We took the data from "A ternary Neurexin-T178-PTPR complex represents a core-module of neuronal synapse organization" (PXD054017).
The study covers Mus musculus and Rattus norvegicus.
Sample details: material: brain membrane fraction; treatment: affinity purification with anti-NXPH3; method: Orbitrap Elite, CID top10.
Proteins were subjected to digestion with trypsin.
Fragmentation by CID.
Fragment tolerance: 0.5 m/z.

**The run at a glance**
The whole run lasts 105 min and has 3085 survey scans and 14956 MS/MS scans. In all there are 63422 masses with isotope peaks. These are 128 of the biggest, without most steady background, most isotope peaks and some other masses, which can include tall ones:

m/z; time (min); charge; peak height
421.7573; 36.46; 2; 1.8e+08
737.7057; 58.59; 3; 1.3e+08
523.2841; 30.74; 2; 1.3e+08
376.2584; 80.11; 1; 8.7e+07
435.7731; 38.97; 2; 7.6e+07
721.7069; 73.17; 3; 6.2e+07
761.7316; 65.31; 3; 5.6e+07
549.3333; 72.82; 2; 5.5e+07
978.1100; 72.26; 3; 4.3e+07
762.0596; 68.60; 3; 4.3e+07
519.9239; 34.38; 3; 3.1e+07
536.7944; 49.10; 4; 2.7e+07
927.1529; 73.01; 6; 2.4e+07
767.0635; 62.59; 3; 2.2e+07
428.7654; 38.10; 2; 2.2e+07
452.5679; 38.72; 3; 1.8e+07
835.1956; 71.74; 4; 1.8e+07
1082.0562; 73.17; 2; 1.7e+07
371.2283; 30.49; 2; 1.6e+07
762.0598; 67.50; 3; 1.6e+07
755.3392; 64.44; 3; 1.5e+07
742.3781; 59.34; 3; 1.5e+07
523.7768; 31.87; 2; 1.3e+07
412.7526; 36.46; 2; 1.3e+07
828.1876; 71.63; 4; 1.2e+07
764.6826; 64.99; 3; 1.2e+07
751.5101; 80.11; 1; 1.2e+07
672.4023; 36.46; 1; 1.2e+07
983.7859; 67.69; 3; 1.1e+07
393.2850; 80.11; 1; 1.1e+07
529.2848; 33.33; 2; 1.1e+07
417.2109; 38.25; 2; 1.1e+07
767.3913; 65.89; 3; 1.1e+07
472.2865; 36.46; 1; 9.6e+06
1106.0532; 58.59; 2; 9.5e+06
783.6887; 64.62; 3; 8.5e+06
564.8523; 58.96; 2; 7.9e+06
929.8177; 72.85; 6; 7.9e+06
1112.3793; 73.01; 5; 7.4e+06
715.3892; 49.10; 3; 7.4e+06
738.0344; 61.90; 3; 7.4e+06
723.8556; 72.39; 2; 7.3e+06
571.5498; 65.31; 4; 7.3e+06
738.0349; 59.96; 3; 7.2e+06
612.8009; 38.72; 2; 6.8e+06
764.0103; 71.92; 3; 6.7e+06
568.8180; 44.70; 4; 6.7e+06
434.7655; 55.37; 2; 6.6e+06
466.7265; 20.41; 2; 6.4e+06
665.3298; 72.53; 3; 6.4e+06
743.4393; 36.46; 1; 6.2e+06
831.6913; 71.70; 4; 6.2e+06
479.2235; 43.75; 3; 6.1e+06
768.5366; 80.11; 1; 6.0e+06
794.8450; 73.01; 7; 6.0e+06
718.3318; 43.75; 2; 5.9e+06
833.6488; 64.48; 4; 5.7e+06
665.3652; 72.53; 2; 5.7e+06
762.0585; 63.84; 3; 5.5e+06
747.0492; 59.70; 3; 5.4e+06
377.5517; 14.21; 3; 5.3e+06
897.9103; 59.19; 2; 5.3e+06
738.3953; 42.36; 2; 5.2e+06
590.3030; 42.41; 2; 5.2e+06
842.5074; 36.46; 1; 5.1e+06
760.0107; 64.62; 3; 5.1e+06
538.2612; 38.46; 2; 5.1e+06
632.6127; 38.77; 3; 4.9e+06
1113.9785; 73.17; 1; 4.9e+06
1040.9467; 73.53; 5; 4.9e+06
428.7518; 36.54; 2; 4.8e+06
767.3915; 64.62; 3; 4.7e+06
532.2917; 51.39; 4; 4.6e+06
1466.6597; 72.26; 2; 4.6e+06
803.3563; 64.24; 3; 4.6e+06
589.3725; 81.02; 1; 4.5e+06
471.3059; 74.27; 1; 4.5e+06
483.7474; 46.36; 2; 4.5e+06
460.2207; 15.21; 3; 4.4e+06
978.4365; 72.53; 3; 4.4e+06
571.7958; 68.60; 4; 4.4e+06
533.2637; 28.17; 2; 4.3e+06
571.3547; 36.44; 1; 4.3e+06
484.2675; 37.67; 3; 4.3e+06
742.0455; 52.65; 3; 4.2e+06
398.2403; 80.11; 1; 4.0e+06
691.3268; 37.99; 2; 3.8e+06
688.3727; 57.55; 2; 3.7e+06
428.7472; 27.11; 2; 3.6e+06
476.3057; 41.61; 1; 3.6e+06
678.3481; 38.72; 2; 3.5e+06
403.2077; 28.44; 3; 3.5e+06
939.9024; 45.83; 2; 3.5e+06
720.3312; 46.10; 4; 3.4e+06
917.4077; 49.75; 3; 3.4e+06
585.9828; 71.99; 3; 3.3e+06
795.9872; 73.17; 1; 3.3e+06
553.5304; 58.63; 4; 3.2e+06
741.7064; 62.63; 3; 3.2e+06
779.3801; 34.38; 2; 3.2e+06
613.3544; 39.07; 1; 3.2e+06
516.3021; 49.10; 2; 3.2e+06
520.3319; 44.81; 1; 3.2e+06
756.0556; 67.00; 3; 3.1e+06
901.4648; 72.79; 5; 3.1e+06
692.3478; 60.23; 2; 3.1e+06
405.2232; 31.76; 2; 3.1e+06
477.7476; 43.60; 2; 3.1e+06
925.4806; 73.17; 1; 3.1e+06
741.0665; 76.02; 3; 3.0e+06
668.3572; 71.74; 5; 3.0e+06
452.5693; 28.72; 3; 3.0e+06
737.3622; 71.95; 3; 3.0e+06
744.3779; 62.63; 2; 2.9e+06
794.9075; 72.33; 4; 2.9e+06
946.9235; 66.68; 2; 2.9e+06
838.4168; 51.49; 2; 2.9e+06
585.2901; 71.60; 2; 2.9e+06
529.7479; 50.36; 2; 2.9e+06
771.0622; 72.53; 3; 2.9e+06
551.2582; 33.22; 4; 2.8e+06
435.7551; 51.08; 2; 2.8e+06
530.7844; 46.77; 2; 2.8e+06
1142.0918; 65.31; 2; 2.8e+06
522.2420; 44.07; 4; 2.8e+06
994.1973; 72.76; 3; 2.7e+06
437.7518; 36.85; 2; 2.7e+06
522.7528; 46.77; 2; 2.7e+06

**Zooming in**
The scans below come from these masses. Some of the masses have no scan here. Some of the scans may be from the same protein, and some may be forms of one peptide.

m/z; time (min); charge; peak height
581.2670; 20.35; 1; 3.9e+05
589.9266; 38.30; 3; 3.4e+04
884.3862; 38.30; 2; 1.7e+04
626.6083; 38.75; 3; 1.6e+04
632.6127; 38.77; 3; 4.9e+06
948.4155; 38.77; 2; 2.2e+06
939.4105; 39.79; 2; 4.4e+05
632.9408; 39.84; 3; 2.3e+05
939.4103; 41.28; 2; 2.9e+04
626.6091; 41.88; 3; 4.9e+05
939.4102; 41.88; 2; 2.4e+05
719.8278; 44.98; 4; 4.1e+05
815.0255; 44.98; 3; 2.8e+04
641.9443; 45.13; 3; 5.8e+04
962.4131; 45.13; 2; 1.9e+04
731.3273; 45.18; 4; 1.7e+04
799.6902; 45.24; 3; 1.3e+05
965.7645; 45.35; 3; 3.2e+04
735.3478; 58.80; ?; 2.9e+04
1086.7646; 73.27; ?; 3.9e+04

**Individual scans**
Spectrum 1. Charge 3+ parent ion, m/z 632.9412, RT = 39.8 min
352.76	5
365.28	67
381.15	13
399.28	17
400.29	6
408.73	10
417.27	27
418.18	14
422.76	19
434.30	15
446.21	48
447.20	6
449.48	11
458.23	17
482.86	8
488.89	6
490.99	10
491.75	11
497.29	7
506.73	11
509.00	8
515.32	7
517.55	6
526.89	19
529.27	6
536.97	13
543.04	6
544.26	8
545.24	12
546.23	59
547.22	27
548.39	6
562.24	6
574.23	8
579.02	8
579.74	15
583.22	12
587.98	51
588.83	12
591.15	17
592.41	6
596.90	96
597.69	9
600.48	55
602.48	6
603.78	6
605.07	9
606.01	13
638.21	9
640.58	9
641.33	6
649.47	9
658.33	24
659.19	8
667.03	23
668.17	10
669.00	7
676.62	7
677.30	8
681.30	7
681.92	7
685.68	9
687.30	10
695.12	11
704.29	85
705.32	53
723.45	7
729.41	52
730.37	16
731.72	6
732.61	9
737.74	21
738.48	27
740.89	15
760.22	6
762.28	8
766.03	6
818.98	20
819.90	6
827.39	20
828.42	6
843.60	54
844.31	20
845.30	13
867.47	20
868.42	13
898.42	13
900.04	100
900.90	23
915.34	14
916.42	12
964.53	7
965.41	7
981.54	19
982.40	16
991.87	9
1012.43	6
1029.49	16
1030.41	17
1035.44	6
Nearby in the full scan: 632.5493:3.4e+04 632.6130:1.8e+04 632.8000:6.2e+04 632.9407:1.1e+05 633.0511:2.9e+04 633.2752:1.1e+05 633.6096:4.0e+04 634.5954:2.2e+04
Annotation: y_3 +QNR (417.27) | y_4 +E (546.23) | y_6 +SA (704.29) | y_7 +Y (867.47) | y_8++ +N(deam) (491.75) | y_11++ +NWA (677.30) | b_5 (544.26) | b_6 +N (658.33) | b_7 +W (844.31) | b_8 +A (915.34) | b_8++ (458.23) | b_9 +N(deam) (1030.41) | b_13++ (740.89) | y_4-NH3 (529.27) | y_6-NH3 (687.30) | y_9-H2O (1035.44) | b_9-H2O (1012.43) | y_4 isotope (547.22) | b_6 isotope (659.19) | b_7 isotope (845.30) | y_7 isotope (868.42)
Top candidate: QASEQNWAN(deam)YSAEQNR
P(correct): 0.50
Other candidates: QASEQNWANYSAEQN(deam)R 0.30; QASEQNWANYSAEQ(deam)NR 0.05

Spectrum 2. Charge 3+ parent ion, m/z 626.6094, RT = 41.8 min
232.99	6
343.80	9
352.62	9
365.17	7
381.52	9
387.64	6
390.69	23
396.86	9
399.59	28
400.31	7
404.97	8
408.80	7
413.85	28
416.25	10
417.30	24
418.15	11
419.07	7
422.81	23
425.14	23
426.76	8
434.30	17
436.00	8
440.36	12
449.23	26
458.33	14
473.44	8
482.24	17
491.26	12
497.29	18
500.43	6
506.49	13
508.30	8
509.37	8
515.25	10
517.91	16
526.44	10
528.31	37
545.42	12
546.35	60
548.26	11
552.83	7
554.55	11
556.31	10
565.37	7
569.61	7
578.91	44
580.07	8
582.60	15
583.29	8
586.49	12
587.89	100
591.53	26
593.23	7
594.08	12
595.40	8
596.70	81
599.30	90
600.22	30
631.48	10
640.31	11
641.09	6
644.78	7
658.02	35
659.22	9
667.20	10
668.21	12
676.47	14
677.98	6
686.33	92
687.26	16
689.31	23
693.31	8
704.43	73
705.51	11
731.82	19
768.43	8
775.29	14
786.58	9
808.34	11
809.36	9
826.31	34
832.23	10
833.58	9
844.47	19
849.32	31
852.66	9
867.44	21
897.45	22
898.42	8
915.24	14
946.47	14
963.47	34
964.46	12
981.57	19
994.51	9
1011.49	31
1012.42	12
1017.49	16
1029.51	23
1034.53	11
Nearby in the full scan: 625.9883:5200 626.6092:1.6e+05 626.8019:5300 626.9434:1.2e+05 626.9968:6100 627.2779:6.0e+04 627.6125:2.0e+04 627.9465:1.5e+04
Annotation: -
Top candidate: unknown

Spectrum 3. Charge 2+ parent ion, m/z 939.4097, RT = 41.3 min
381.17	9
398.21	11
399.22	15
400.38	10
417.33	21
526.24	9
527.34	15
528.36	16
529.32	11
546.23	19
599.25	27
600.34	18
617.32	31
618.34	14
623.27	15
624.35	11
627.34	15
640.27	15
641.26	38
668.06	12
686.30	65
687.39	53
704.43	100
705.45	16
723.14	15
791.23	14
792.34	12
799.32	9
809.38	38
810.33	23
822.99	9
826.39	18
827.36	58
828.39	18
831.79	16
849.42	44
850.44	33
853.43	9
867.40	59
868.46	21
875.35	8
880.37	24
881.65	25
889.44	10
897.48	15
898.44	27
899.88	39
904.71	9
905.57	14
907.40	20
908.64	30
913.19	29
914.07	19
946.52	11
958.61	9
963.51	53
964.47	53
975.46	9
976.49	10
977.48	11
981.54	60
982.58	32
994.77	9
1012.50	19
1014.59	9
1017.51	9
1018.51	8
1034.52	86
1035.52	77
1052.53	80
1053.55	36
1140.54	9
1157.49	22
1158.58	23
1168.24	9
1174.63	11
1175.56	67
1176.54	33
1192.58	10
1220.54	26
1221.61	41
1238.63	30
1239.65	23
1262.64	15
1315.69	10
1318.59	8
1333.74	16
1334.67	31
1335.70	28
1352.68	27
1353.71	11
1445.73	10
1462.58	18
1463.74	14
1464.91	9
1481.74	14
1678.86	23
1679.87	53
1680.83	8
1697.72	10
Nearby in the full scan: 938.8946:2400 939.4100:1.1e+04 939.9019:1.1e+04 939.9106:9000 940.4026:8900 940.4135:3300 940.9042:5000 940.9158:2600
Annotation: y_3 +QNR (417.33) | y_4 +E (546.23) | y_5 +A (617.32) | y_6 +S (704.43) | y_7 +Y (867.40) | y_8 +N (981.54) | y_9 +A (1052.53) | y_10 +W (1238.63) | y_11 +N (1352.68) | y_14 +SE(-h2o)Q (1678.86) | y_15++ +A (875.35) | b_4 (398.21) | b_5 +Q (526.24) | b_6 +N (640.27) | b_7 +W (826.39) | b_8 +A (897.48) | b_10 +NY (1174.63) | y_3-H2O (399.22) | y_4-H2O (528.36) | y_7-H2O (849.42) | b_4-NH3 (381.17) | b_6-NH3 (623.27) | b_7-NH3 (809.38) | b_8-NH3 (880.37) | b_10-NH3 (1157.49) | b_12-NH3 (1315.69) | y_5 isotope (618.34) | y_6 isotope (705.45) | b_7-NH3 isotope (810.33) | y_7 isotope (868.46) | y_8 isotope (982.58) | y_9 isotope (1053.55) | y_10 isotope (1239.65) | y_11 isotope (1353.71)
Top candidate: QASE(-h2o)QNWANYSAEQNR
P(correct): 0.55
Other candidates: QAS(-h2o)EQNWANYSAEQNR 0.30

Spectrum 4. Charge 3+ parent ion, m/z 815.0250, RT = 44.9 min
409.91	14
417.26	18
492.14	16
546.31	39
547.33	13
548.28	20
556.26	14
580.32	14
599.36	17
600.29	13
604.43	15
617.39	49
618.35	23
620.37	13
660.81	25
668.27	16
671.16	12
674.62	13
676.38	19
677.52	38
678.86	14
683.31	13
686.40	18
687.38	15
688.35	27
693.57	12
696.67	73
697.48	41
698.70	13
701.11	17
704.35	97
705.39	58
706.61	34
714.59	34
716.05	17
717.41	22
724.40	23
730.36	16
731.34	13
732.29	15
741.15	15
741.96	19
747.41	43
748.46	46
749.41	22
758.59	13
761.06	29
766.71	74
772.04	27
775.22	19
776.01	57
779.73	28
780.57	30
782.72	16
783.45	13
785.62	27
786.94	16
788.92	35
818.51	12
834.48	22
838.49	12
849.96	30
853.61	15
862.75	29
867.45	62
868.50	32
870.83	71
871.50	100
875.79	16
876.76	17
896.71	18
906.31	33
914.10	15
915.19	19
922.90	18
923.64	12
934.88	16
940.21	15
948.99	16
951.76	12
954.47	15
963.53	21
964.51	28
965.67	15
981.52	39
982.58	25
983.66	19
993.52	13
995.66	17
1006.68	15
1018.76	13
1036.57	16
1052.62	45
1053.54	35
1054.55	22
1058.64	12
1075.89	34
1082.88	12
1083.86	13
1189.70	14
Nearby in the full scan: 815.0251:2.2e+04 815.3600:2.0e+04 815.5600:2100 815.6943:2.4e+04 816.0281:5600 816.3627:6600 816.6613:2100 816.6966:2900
Annotation: y_3 +QNR (417.26) | y_4 +E (546.31) | y_5 +A (617.39) | y_6 +S (704.35) | y_7 +Y (867.45) | y_8 +N (981.52) | y_9 +A (1052.62) | y_12++ +QNW (741.15) | b_4 (548.28) | b_5 +Q (676.38) | b_6 +A (747.41) | b_7 +S (834.48) | b_11++ (696.67) | b_13++ +AN (788.92) | b_14++ +Y (870.83) | b_15++ +S (914.10) | y_5-H2O (599.36) | y_6-H2O (686.40) | y_8-NH3 (964.51) | b_6-NH3 (730.36) | b_8 or y_8-H2O (963.53) | y_4 isotope (547.33) | y_5 isotope (618.35) | y_6 isotope (705.39) | y_7 isotope (868.50) | y_8-NH3 isotope (965.67) | y_8 isotope (982.58) | y_9 isotope (1053.54)
Top candidate: (fo)-NYNKQASEQNWANYSAEQNR
P(correct): 0.75
Other candidates: NYNK(fo)QASEQNWANYSAEQNR 0.10

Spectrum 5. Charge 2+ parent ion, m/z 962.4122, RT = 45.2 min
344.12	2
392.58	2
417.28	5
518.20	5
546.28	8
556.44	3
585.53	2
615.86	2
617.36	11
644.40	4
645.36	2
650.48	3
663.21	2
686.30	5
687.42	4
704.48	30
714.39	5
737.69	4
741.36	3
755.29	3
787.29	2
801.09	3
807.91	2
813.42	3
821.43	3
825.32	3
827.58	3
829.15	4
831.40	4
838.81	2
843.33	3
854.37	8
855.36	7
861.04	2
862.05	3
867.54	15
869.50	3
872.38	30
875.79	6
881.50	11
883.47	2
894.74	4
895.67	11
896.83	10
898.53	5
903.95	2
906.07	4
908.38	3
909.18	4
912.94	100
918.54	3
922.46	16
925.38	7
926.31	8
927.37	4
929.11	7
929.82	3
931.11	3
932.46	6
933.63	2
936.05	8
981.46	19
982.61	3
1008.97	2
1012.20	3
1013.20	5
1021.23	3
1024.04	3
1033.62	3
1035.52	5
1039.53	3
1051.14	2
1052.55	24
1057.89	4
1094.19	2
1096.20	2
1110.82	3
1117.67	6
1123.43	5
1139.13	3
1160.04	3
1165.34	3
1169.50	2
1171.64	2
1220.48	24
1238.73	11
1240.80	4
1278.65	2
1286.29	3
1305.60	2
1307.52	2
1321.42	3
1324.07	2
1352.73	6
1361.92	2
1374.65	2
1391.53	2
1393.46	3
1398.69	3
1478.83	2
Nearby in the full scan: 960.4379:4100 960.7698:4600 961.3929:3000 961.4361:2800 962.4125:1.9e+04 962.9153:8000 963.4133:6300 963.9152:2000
Annotation: -
Top candidate: not identified

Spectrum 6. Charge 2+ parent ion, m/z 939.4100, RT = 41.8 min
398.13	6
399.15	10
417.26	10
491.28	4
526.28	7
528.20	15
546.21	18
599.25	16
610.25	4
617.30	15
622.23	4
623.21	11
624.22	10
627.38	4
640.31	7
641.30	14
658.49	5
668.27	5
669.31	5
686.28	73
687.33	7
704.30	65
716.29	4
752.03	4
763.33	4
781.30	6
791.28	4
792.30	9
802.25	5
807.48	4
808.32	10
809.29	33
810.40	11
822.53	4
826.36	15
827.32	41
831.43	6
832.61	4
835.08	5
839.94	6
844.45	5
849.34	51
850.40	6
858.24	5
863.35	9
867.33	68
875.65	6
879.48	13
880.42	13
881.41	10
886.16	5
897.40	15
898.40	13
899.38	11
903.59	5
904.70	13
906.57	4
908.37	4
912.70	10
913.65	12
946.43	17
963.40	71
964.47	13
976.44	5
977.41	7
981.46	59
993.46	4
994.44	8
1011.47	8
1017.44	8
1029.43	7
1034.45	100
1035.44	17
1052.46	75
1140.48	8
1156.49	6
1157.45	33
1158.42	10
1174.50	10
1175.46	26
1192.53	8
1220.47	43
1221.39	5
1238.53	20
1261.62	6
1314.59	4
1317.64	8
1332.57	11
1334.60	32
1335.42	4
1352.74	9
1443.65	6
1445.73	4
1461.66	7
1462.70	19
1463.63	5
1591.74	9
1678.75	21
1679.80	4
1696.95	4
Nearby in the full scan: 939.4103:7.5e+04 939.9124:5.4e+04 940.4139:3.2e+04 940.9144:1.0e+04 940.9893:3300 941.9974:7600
Annotation: y_3 +QNR (417.26) | y_4 +E (546.21) | y_5 +A (617.30) | y_6 +S (704.30) | y_7 +Y (867.33) | y_8 +N (981.46) | y_8++ (491.28) | y_9 +A (1052.46) | y_10 +W (1238.53) | y_11 +N (1352.74) | y_13 +E(-h2o)Q (1591.74) | y_14 +S (1678.75) | y_14++ (839.94) | b_4 (398.13) | b_5 +Q (526.28) | b_6 +N (640.31) | b_7 +W (826.36) | b_8 +A (897.40) | b_9 +N (1011.47) | b_10 +Y (1174.50) | b_11 +S (1261.62) | b_12 +A (1332.57) | b_13 +E (1461.66) | y_3-H2O (399.15) | y_4-H2O (528.20) | y_5-H2O (599.25) | y_6-H2O (686.28) | y_7-H2O (849.34) | y_12-H2O (1462.70) | b_6-H2O (622.23) | b_6-NH3 (623.21) | b_7-H2O (808.32) | b_7-NH3 (809.29) | b_8-NH3 (880.42) | b_9-H2O (993.46) | b_9-NH3 (994.44) | b_10-H2O (1156.49) | b_10-NH3 (1157.45) | b_12-H2O (1314.59) | b_13-H2O (1443.65) | b_7-NH3 isotope (810.40) | b_10-NH3 isotope (1158.42) | y_14 isotope (1679.80)
Top candidate: QASE(-h2o)QNWANYSAEQNR
P(correct): 0.65
Other candidates: QAS(-h2o)EQNWANYSAEQNR 0.15

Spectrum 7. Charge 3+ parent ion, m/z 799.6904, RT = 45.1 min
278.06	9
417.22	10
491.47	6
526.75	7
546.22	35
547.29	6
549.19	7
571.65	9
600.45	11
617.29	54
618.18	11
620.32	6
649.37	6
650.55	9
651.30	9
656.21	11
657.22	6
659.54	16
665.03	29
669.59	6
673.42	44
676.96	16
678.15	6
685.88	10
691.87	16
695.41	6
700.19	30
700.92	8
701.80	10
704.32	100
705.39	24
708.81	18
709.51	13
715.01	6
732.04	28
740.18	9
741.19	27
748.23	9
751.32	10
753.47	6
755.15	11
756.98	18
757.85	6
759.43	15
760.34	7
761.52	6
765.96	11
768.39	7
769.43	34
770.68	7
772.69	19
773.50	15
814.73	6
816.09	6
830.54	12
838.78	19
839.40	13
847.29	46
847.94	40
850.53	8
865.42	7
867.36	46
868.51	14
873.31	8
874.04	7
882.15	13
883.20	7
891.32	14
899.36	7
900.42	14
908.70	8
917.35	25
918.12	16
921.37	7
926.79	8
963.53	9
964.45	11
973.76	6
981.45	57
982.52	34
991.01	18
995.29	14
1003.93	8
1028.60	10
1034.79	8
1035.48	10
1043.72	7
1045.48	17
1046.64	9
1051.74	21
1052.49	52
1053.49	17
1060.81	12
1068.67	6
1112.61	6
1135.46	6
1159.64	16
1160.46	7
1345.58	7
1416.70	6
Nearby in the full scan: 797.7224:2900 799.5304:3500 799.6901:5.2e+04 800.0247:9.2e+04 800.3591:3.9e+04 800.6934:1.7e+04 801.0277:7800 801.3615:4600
Annotation: y_3 +QNR (417.22) | y_4 +E (546.22) | y_5 +A (617.29) | y_6 +S (704.32) | y_7 +Y (867.36) | y_8 +N (981.45) | y_9 +A (1052.49) | y_9++ (526.75) | y_11++ +NW (676.96) | y_17++ (1003.93) | y_18++ +N (1060.81) | b_2 +NY (278.06) | b_8 (917.35) | b_9 +Q (1045.48) | b_10 +N (1159.64) | b_11 +W (1345.58) | b_11++ (673.42) | b_12 +A (1416.70) | b_12++ (708.81) | b_13++ +N (765.96) | b_14++ +Y (847.29) | b_17++ +SAE (991.01) | y_9-NH3 (1035.48) | b_8-H2O (899.36) | b_8-NH3 (900.42) | b_13-H2O++ (756.98) | y_4 isotope (547.29) | y_5 isotope (618.18) | y_6 isotope (705.39) | y_7 isotope (868.51) | y_8 isotope (982.52) | b_9 isotope (1046.64) | y_9 isotope (1053.49) | b_10 isotope (1160.46)
Top candidate: NYNKQASE(-h2o)QNWANYSAEQNR
P(correct): 0.50
Other candidates: NYNKQAS(-h2o)EQNWANYSAEQNR 0.35

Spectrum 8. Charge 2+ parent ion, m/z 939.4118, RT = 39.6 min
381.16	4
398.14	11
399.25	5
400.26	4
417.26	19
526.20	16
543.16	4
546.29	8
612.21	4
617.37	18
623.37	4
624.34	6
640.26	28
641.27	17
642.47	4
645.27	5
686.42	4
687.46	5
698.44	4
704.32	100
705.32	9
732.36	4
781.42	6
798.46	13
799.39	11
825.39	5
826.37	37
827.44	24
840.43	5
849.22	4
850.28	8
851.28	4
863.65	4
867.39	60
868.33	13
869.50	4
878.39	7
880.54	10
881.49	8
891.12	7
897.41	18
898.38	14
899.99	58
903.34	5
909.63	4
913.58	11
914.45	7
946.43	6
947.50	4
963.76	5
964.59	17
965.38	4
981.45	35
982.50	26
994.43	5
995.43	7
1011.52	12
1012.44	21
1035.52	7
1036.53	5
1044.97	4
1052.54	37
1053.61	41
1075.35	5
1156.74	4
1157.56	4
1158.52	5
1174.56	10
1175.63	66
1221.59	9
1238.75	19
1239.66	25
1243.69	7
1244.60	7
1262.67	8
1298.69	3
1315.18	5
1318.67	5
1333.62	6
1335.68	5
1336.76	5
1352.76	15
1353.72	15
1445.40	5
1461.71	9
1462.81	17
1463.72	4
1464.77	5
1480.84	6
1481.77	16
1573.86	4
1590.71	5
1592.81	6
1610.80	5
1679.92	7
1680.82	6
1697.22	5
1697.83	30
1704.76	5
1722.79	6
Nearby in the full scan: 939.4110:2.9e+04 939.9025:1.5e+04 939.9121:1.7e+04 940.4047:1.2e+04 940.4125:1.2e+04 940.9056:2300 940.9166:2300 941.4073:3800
Annotation: y_3 +QNR (417.26) | y_4 +E (546.29) | y_5 +A (617.37) | y_6 +S (704.32) | y_7 +Y (867.39) | y_8 +N (981.45) | y_9 +A (1052.54) | y_10 +W (1238.75) | y_11 +N (1352.76) | b_4 (398.14) | b_5 +Q (526.20) | b_6 +N (640.26) | b_7 +W (826.37) | b_8 +A (897.41) | b_9 +N (1011.52) | b_10 +Y (1174.56) | b_13 +SAE (1461.71) | y_6-H2O (686.42) | y_9-NH3 (1035.52) | y_10-NH3 (1221.59) | y_11-NH3 (1335.68) | b_4-NH3 (381.16) | b_6-NH3 (623.37) | b_9-NH3 (994.43) | b_10-NH3 (1157.56) | b_11-NH3 (1244.60) | a_6 (612.21) | a_7 (798.46) | y_6 isotope (705.32) | b_7 isotope (827.44) | y_7 isotope (868.33) | b_8 isotope (898.38) | y_8 isotope (982.50) | y_9-NH3 isotope (1036.53) | y_11-NH3 isotope (1336.76) | y_11 isotope (1353.72)
Top candidate: QASE(-h2o)QNWANYSAEQNR
P(correct): 0.55
Other candidates: QAS(-h2o)EQNWANYSAEQNR 0.35

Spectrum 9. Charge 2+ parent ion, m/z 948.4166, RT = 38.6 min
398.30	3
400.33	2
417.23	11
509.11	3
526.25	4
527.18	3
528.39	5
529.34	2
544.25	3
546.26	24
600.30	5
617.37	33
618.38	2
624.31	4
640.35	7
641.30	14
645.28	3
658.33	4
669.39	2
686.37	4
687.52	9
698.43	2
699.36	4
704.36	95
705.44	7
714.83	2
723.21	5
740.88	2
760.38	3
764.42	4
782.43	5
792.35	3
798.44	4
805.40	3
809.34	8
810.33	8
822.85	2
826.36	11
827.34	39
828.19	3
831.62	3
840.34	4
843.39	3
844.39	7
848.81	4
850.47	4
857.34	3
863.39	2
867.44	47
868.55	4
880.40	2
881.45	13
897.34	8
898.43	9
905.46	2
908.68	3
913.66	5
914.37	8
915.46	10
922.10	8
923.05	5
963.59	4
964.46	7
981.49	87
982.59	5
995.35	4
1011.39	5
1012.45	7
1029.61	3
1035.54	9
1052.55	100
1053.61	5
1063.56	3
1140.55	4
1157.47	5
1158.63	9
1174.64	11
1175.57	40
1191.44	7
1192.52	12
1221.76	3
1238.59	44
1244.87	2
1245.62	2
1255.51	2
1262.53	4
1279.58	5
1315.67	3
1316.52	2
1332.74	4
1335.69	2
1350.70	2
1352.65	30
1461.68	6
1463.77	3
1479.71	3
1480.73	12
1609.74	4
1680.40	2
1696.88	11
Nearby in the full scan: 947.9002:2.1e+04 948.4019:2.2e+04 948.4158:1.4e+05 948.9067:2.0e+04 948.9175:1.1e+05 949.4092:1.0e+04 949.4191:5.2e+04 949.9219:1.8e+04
Annotation: y_3 +QNR (417.23) | y_4 +E (546.26) | y_5 +A (617.37) | y_6 +S (704.36) | y_7 +Y (867.44) | y_8 +N (981.49) | y_9 +A (1052.55) | y_10 +W (1238.59) | y_11 +N (1352.65) | y_12 +Q (1480.73) | y_12++ (740.88) | y_13 +E (1609.74) | y_13++ (805.40) | y_14 +S (1696.88) | b_5 (544.25) | b_6 +N (658.33) | b_7 +W (844.39) | b_8 +A (915.46) | b_9 +N (1029.61) | b_10 +Y (1192.52) | b_11 +S (1279.58) | b_12 +A (1350.70) | b_13 +E (1479.71) | y_3-NH3 (400.33) | y_4-H2O (528.39) | y_5-NH3 (600.30) | y_6-H2O (686.37) | y_7-NH3 (850.47) | y_8-NH3 (964.46) | y_9-NH3 (1035.54) | y_11-NH3 (1335.69) | y_12-NH3 (1463.77) | b_4-H2O (398.30) | b_5-H2O (526.25) | b_6-H2O (640.35) | b_6-NH3 (641.30) | b_7-H2O (826.36) | b_7-NH3 (827.34) | b_8-H2O (897.34) | b_8-NH3 (898.43) | b_9-H2O (1011.39) | b_9-NH3 (1012.45) | b_10-H2O (1174.64) | b_10-NH3 (1175.57) | b_11-NH3 (1262.53) | b_13-H2O (1461.68) | y_5 isotope (618.38) | y_6 isotope (705.44) | b_7-NH3 isotope (828.19) | y_7 isotope (868.55) | y_8 isotope (982.59) | y_9 isotope (1053.61)
Top candidate: QASEQNWANYSAEQNR
P(correct): 0.99

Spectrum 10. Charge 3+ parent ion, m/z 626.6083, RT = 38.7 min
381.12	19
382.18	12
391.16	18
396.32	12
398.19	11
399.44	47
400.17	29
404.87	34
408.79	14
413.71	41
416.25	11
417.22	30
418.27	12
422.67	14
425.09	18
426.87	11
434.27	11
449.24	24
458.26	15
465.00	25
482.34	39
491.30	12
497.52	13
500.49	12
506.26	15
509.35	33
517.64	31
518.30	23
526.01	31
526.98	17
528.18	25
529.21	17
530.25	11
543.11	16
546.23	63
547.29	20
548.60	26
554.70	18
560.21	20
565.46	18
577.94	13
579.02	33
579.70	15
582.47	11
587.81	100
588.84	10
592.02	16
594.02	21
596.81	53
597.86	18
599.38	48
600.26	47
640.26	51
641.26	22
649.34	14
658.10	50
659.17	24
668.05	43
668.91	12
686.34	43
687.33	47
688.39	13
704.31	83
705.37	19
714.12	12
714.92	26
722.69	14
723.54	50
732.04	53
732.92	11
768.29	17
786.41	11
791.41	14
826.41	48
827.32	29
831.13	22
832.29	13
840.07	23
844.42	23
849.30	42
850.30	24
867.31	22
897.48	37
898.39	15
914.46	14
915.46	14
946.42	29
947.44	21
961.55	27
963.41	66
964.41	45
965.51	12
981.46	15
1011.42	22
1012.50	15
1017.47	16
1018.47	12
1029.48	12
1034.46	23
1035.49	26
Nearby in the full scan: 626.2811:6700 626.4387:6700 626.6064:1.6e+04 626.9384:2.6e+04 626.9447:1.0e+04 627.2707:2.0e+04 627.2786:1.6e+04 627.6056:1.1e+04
Annotation: -
Top candidate: no reliable match

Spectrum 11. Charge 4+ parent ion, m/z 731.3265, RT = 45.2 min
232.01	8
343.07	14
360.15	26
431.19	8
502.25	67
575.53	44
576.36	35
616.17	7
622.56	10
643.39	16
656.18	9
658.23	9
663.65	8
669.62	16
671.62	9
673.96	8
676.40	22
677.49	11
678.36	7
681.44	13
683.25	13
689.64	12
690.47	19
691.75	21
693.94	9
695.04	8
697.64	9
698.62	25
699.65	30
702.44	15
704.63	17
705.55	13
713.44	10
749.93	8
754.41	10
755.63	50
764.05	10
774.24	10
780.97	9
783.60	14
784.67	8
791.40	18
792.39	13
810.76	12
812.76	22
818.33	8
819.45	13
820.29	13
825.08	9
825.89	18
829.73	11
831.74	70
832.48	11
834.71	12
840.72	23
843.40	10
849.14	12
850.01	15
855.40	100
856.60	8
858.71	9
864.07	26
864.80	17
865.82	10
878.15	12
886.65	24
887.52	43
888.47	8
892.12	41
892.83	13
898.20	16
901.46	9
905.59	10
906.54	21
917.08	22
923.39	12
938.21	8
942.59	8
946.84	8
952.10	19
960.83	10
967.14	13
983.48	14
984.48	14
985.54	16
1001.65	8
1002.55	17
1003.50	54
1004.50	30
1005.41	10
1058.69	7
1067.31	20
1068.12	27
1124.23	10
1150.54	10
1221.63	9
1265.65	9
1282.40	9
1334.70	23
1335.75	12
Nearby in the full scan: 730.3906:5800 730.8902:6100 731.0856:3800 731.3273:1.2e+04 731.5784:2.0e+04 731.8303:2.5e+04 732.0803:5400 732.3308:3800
Annotation: y_8 (905.59) | y_9 +P (1002.55) | y_10++ +F (575.53) | b_17++ (887.52) | b_18++ +F (960.83) | b_3-H2O (343.07) | y_19++ or b_20++ (1067.31)
Top candidate: (fo)-M(ox)GQAGSTISNSHAQPFDFPDDSQNAKK
P(correct): 0.45
Other candidates: M(ox)GQAGS(fo)TISNSHAQPFDFPDDSQNAKK 0.15; M(ox)GQAGSTISNS(fo)HAQPFDFPDDSQNAKK 0.15; M(ox)GQAGST(fo)ISNSHAQPFDFPDDSQNAKK 0.10

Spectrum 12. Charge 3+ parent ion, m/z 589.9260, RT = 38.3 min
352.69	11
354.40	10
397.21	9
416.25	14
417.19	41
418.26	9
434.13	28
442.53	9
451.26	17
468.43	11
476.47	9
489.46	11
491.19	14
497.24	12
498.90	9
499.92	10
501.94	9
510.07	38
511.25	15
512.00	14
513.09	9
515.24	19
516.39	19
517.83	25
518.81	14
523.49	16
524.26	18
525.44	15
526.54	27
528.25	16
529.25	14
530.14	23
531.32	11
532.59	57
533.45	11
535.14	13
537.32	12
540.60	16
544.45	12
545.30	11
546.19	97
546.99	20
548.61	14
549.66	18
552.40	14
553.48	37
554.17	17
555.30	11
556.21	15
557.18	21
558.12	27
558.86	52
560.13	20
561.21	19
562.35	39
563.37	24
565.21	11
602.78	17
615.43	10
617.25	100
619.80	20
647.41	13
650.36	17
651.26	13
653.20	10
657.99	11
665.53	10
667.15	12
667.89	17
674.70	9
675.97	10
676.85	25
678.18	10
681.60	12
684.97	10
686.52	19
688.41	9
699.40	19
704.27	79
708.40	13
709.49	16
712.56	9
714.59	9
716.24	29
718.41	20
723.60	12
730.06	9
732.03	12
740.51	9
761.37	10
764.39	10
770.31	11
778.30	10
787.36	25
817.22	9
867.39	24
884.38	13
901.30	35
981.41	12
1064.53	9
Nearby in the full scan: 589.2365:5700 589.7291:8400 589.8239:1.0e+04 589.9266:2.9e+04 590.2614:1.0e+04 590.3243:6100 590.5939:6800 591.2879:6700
Against scan 9, the neutral mass is about 128.06 Da lighter. Shared peaks include that scan's y_3, y_4, y_5, y_6, y_7 and y_8. Moved by the same mass: that scan's b_6 to 530.14 (b_5 here), b_7 to 716.24 (b_6 here), b_8 to 787.36 (b_7 here), b_9 to 901.30 (b_8 here).
Annotation: y_3 +QNR (417.19) | y_4 +E (546.19) | y_5 +A (617.25) | y_6 +S (704.27) | y_7 +Y (867.39) | y_7++ (434.13) | y_8 +N (981.41) | y_8++ (491.19) | y_10++ +WA (619.80) | b_5 (530.14) | b_6 +W (716.24) | b_7 +A (787.36) | b_8 +N (901.30) | b_8++ (451.26) | b_9++ +Y (532.59) | y_3 isotope (418.26) | b_5 isotope (531.32) | y_4 isotope (546.99)
Top candidate: ASEQNWANYSAEQNR
P(correct): 0.99

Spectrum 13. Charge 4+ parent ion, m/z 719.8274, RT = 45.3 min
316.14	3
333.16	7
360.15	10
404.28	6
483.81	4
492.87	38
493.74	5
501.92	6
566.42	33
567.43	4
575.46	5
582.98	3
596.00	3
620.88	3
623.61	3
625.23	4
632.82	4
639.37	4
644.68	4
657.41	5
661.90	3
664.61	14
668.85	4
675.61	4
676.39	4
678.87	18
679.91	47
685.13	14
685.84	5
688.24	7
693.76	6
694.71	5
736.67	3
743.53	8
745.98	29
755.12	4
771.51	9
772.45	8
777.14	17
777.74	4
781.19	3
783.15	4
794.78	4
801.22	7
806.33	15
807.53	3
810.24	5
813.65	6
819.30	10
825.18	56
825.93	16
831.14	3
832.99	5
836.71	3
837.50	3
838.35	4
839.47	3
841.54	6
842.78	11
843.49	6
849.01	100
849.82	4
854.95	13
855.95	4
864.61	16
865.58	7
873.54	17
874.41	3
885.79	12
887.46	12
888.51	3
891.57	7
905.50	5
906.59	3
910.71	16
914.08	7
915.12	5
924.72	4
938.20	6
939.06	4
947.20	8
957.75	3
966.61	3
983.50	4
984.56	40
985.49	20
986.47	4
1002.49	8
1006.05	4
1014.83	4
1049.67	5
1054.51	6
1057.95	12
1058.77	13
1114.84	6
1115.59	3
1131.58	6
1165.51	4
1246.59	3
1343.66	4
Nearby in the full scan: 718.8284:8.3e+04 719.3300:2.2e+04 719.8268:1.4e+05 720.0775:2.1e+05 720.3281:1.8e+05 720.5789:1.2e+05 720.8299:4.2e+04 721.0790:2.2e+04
Annotation: -
Top candidate: none found

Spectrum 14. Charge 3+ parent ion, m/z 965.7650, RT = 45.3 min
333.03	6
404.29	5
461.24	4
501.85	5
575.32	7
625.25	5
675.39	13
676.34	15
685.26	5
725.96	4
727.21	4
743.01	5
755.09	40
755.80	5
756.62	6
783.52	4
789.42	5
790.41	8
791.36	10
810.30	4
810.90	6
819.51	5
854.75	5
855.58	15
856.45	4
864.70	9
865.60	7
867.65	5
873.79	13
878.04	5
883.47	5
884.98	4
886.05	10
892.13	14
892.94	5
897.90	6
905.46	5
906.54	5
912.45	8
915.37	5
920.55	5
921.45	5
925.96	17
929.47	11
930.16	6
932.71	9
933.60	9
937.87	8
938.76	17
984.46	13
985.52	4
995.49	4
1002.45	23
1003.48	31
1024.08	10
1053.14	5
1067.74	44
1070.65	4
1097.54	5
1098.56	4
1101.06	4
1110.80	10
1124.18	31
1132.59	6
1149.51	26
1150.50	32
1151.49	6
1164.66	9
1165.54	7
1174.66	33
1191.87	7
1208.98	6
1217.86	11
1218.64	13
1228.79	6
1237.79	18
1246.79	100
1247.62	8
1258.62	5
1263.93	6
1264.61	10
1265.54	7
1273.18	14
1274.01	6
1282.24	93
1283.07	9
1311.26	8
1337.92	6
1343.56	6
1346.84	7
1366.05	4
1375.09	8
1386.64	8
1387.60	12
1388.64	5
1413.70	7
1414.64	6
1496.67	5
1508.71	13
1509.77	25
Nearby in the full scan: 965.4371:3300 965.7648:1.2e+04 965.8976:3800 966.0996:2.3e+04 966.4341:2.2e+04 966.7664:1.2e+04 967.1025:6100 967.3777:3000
Annotation: y_6 (675.39) | y_7 +D (790.41) | y_8 +D (905.46) | y_9 +P (1002.45) | y_10 +F (1149.51) | y_10++ (575.32) | y_11 +D (1264.61) | y_13 +PF (1508.71) | y_13++ (755.09) | y_14++ +Q(deam) (819.51) | y_18++ (1024.08) | y_19++ +S (1067.74) | y_20++ +I (1124.18) | y_21++ +T (1174.66) | y_23++ +GS (1246.79) | y_24++ +A (1282.24) | b_3 +M(ox)GQ (333.03) | b_4 +A (404.29) | b_5 +G (461.24) | b_13 (1258.62) | b_14 +Q(deam) (1387.60) | b_15++ +P (743.01) | b_17++ +FD (873.79) | b_21++ (1110.80) | b_25++ (1311.26) | y_9-H2O (984.46) | y_23-H2O++ (1237.79) | y_24-H2O++ (1273.18) | y_11 isotope (1265.54) | b_14 isotope (1388.64)
Top candidate: M(ox)GQAGSTISNSHAQ(deam)PFDFPDDSQNAKK
P(correct): 0.80
Other candidates: M(ox)GQAGSTISN(deam)SHAQPFDFPDDSQNAKK 0.15

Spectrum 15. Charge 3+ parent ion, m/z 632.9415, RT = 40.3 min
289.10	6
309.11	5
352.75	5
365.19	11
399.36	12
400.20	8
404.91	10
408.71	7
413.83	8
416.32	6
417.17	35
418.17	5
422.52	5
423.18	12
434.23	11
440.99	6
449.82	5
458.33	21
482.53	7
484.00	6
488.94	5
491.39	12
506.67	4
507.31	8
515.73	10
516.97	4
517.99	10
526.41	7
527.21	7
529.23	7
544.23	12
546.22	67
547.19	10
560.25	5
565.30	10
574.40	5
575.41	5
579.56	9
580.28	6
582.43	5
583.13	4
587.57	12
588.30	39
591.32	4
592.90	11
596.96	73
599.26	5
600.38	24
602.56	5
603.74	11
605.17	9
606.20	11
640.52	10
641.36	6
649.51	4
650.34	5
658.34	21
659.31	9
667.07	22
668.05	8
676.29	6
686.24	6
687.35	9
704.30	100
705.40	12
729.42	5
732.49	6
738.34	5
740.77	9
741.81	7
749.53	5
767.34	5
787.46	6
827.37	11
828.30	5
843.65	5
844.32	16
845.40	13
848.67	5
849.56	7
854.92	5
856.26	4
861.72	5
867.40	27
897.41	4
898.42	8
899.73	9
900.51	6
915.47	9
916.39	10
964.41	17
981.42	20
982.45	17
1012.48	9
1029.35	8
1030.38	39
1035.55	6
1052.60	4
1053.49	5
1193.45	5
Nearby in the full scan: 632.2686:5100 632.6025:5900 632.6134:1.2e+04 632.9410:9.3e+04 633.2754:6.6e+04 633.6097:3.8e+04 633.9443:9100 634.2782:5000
Relative to scan 9, this peptide measures about 0.98 Da heavier. Shared peaks include that scan's b_5, y_3, y_4, y_6, y_7, y_8 and y_9.
Annotation: y_2 +NR (289.10) | y_3 +Q (417.17) | y_4 +E (546.22) | y_6 +SA (704.30) | y_7 +Y (867.40) | y_7++ (434.23) | y_8 +N (981.42) | y_8++ (491.39) | y_9 +A (1052.60) | b_5 (544.23) | b_8 +N(deam)WA (916.39) | b_9 +N (1030.38) | b_9++ (515.73) | b_10 +Y (1193.45) | b_10++ (596.96) | b_12++ +SA (676.29) | b_13++ +E (740.77) | y_4-NH3 (529.23) | y_5-H2O (599.26) | y_8-NH3 (964.41) | b_7-H2O (827.37) | b_10-H2O++ (588.30) | y_3 isotope (418.17) | y_4 isotope (547.19) | y_6 isotope (705.40)
Top candidate: QASEQN(deam)WANYSAEQNR
P(correct): 0.55
Other candidates: QASEQNWAN(deam)YSAEQNR 0.35

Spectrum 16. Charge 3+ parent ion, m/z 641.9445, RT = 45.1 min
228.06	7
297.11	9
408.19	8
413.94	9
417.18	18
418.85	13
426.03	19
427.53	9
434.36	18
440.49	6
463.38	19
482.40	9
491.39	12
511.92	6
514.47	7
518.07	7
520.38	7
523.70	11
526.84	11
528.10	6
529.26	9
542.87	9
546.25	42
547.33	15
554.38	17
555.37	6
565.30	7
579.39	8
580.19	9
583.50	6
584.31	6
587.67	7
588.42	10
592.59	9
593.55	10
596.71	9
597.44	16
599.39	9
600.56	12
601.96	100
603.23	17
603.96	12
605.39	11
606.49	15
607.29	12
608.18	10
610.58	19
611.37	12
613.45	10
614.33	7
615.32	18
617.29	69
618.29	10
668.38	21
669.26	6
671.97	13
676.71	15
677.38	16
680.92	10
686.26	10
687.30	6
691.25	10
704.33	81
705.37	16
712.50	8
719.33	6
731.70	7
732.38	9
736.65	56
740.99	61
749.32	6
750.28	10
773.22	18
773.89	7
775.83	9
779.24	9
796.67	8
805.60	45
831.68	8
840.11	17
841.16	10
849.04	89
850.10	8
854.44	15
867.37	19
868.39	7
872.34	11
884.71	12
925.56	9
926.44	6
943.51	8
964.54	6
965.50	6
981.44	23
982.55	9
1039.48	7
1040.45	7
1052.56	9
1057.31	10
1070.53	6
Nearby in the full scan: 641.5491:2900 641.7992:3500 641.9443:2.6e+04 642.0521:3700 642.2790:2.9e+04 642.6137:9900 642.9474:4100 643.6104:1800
Relative to scan 9, the neutral mass is about 27.99 Da heavier. Shared peaks include that scan's y_4, y_5, y_6, y_7, y_8, y_9, y_12++ and y_13++. Shifted by that mass: that scan's b_6 to 686.26, b_7 to 872.34, b_8 to 943.51.
Annotation: y_3 +QNR (417.18) | y_4 +E (546.25) | y_5 +A (617.29) | y_6 +S (704.33) | y_7 +Y (867.37) | y_7++ (434.36) | y_8 +N (981.44) | y_8++ (491.39) | y_9 +A (1052.56) | y_9++ (526.84) | y_11++ +NW (676.71) | y_12++ +Q (740.99) | y_13++ +E (805.60) | y_14++ +S (849.04) | b_2 +(fo)-QA (228.06) | b_6 (686.26) | b_7 +W (872.34) | b_8 +A (943.51) | b_3-H2O (297.11) | b_9-H2O (1039.48) | b_9-H2O++ (520.38) | b_10-H2O++ (601.96) | b_9++ or y_4-NH3 (529.26) | y_4 isotope (547.33) | y_5 isotope (618.29) | y_6 isotope (705.37) | y_7 isotope (868.39) | y_8 isotope (982.55)
Top candidate: (fo)-QASEQNWANYSAEQNR
P(correct): 0.65
Other candidates: QAS(fo)EQNWANYSAEQNR 0.15

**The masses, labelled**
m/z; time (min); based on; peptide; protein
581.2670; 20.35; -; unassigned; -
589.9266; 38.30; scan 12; ASEQNWANYSAEQNR; Gja1
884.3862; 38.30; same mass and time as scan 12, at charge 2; ASEQNWANYSAEQNR; Gja1
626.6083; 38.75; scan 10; unassigned; -
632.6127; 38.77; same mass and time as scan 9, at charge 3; QASEQNWANYSAEQNR; Gja1
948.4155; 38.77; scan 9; QASEQNWANYSAEQNR; Gja1
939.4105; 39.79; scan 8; QASE(-h2o)QNWANYSAEQNR (site uncertain); Gja1
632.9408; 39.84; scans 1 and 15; QASEQN(deam)WANYSAEQNR (site uncertain); Gja1
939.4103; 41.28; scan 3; QASE(-h2o)QNWANYSAEQNR (site uncertain); Gja1
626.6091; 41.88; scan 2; unassigned; -
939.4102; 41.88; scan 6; QASE(-h2o)QNWANYSAEQNR (uncertain); Gja1, if the peptide is right
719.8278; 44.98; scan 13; unassigned; -
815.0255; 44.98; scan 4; (fo)-NYNKQASEQNWANYSAEQNR (site uncertain); Gja1
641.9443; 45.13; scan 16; (fo)-QASEQNWANYSAEQNR (uncertain); Gja1, if the peptide is right
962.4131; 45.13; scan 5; unassigned; -
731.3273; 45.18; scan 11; (fo)-M(ox)GQAGSTISNSHAQPFDFPDDSQNAKK (only a guess); Gja1, if the peptide is right
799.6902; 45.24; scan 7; NYNKQASE(-h2o)QNWANYSAEQNR (site uncertain); Gja1
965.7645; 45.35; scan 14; M(ox)GQAGSTISNSHAQ(deam)PFDFPDDSQNAKK (site uncertain); Gja1
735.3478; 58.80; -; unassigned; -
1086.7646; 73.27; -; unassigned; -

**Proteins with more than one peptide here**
- Scans 1, 3, 4, 7, 8, 9, 12, 14 and 15: 4 peptides of Gap junction alpha-1 protein (Gja1, P23242). These scans cover residues 300-346 of its 382 residues. Scans 6, 11 and 16 may belong here too.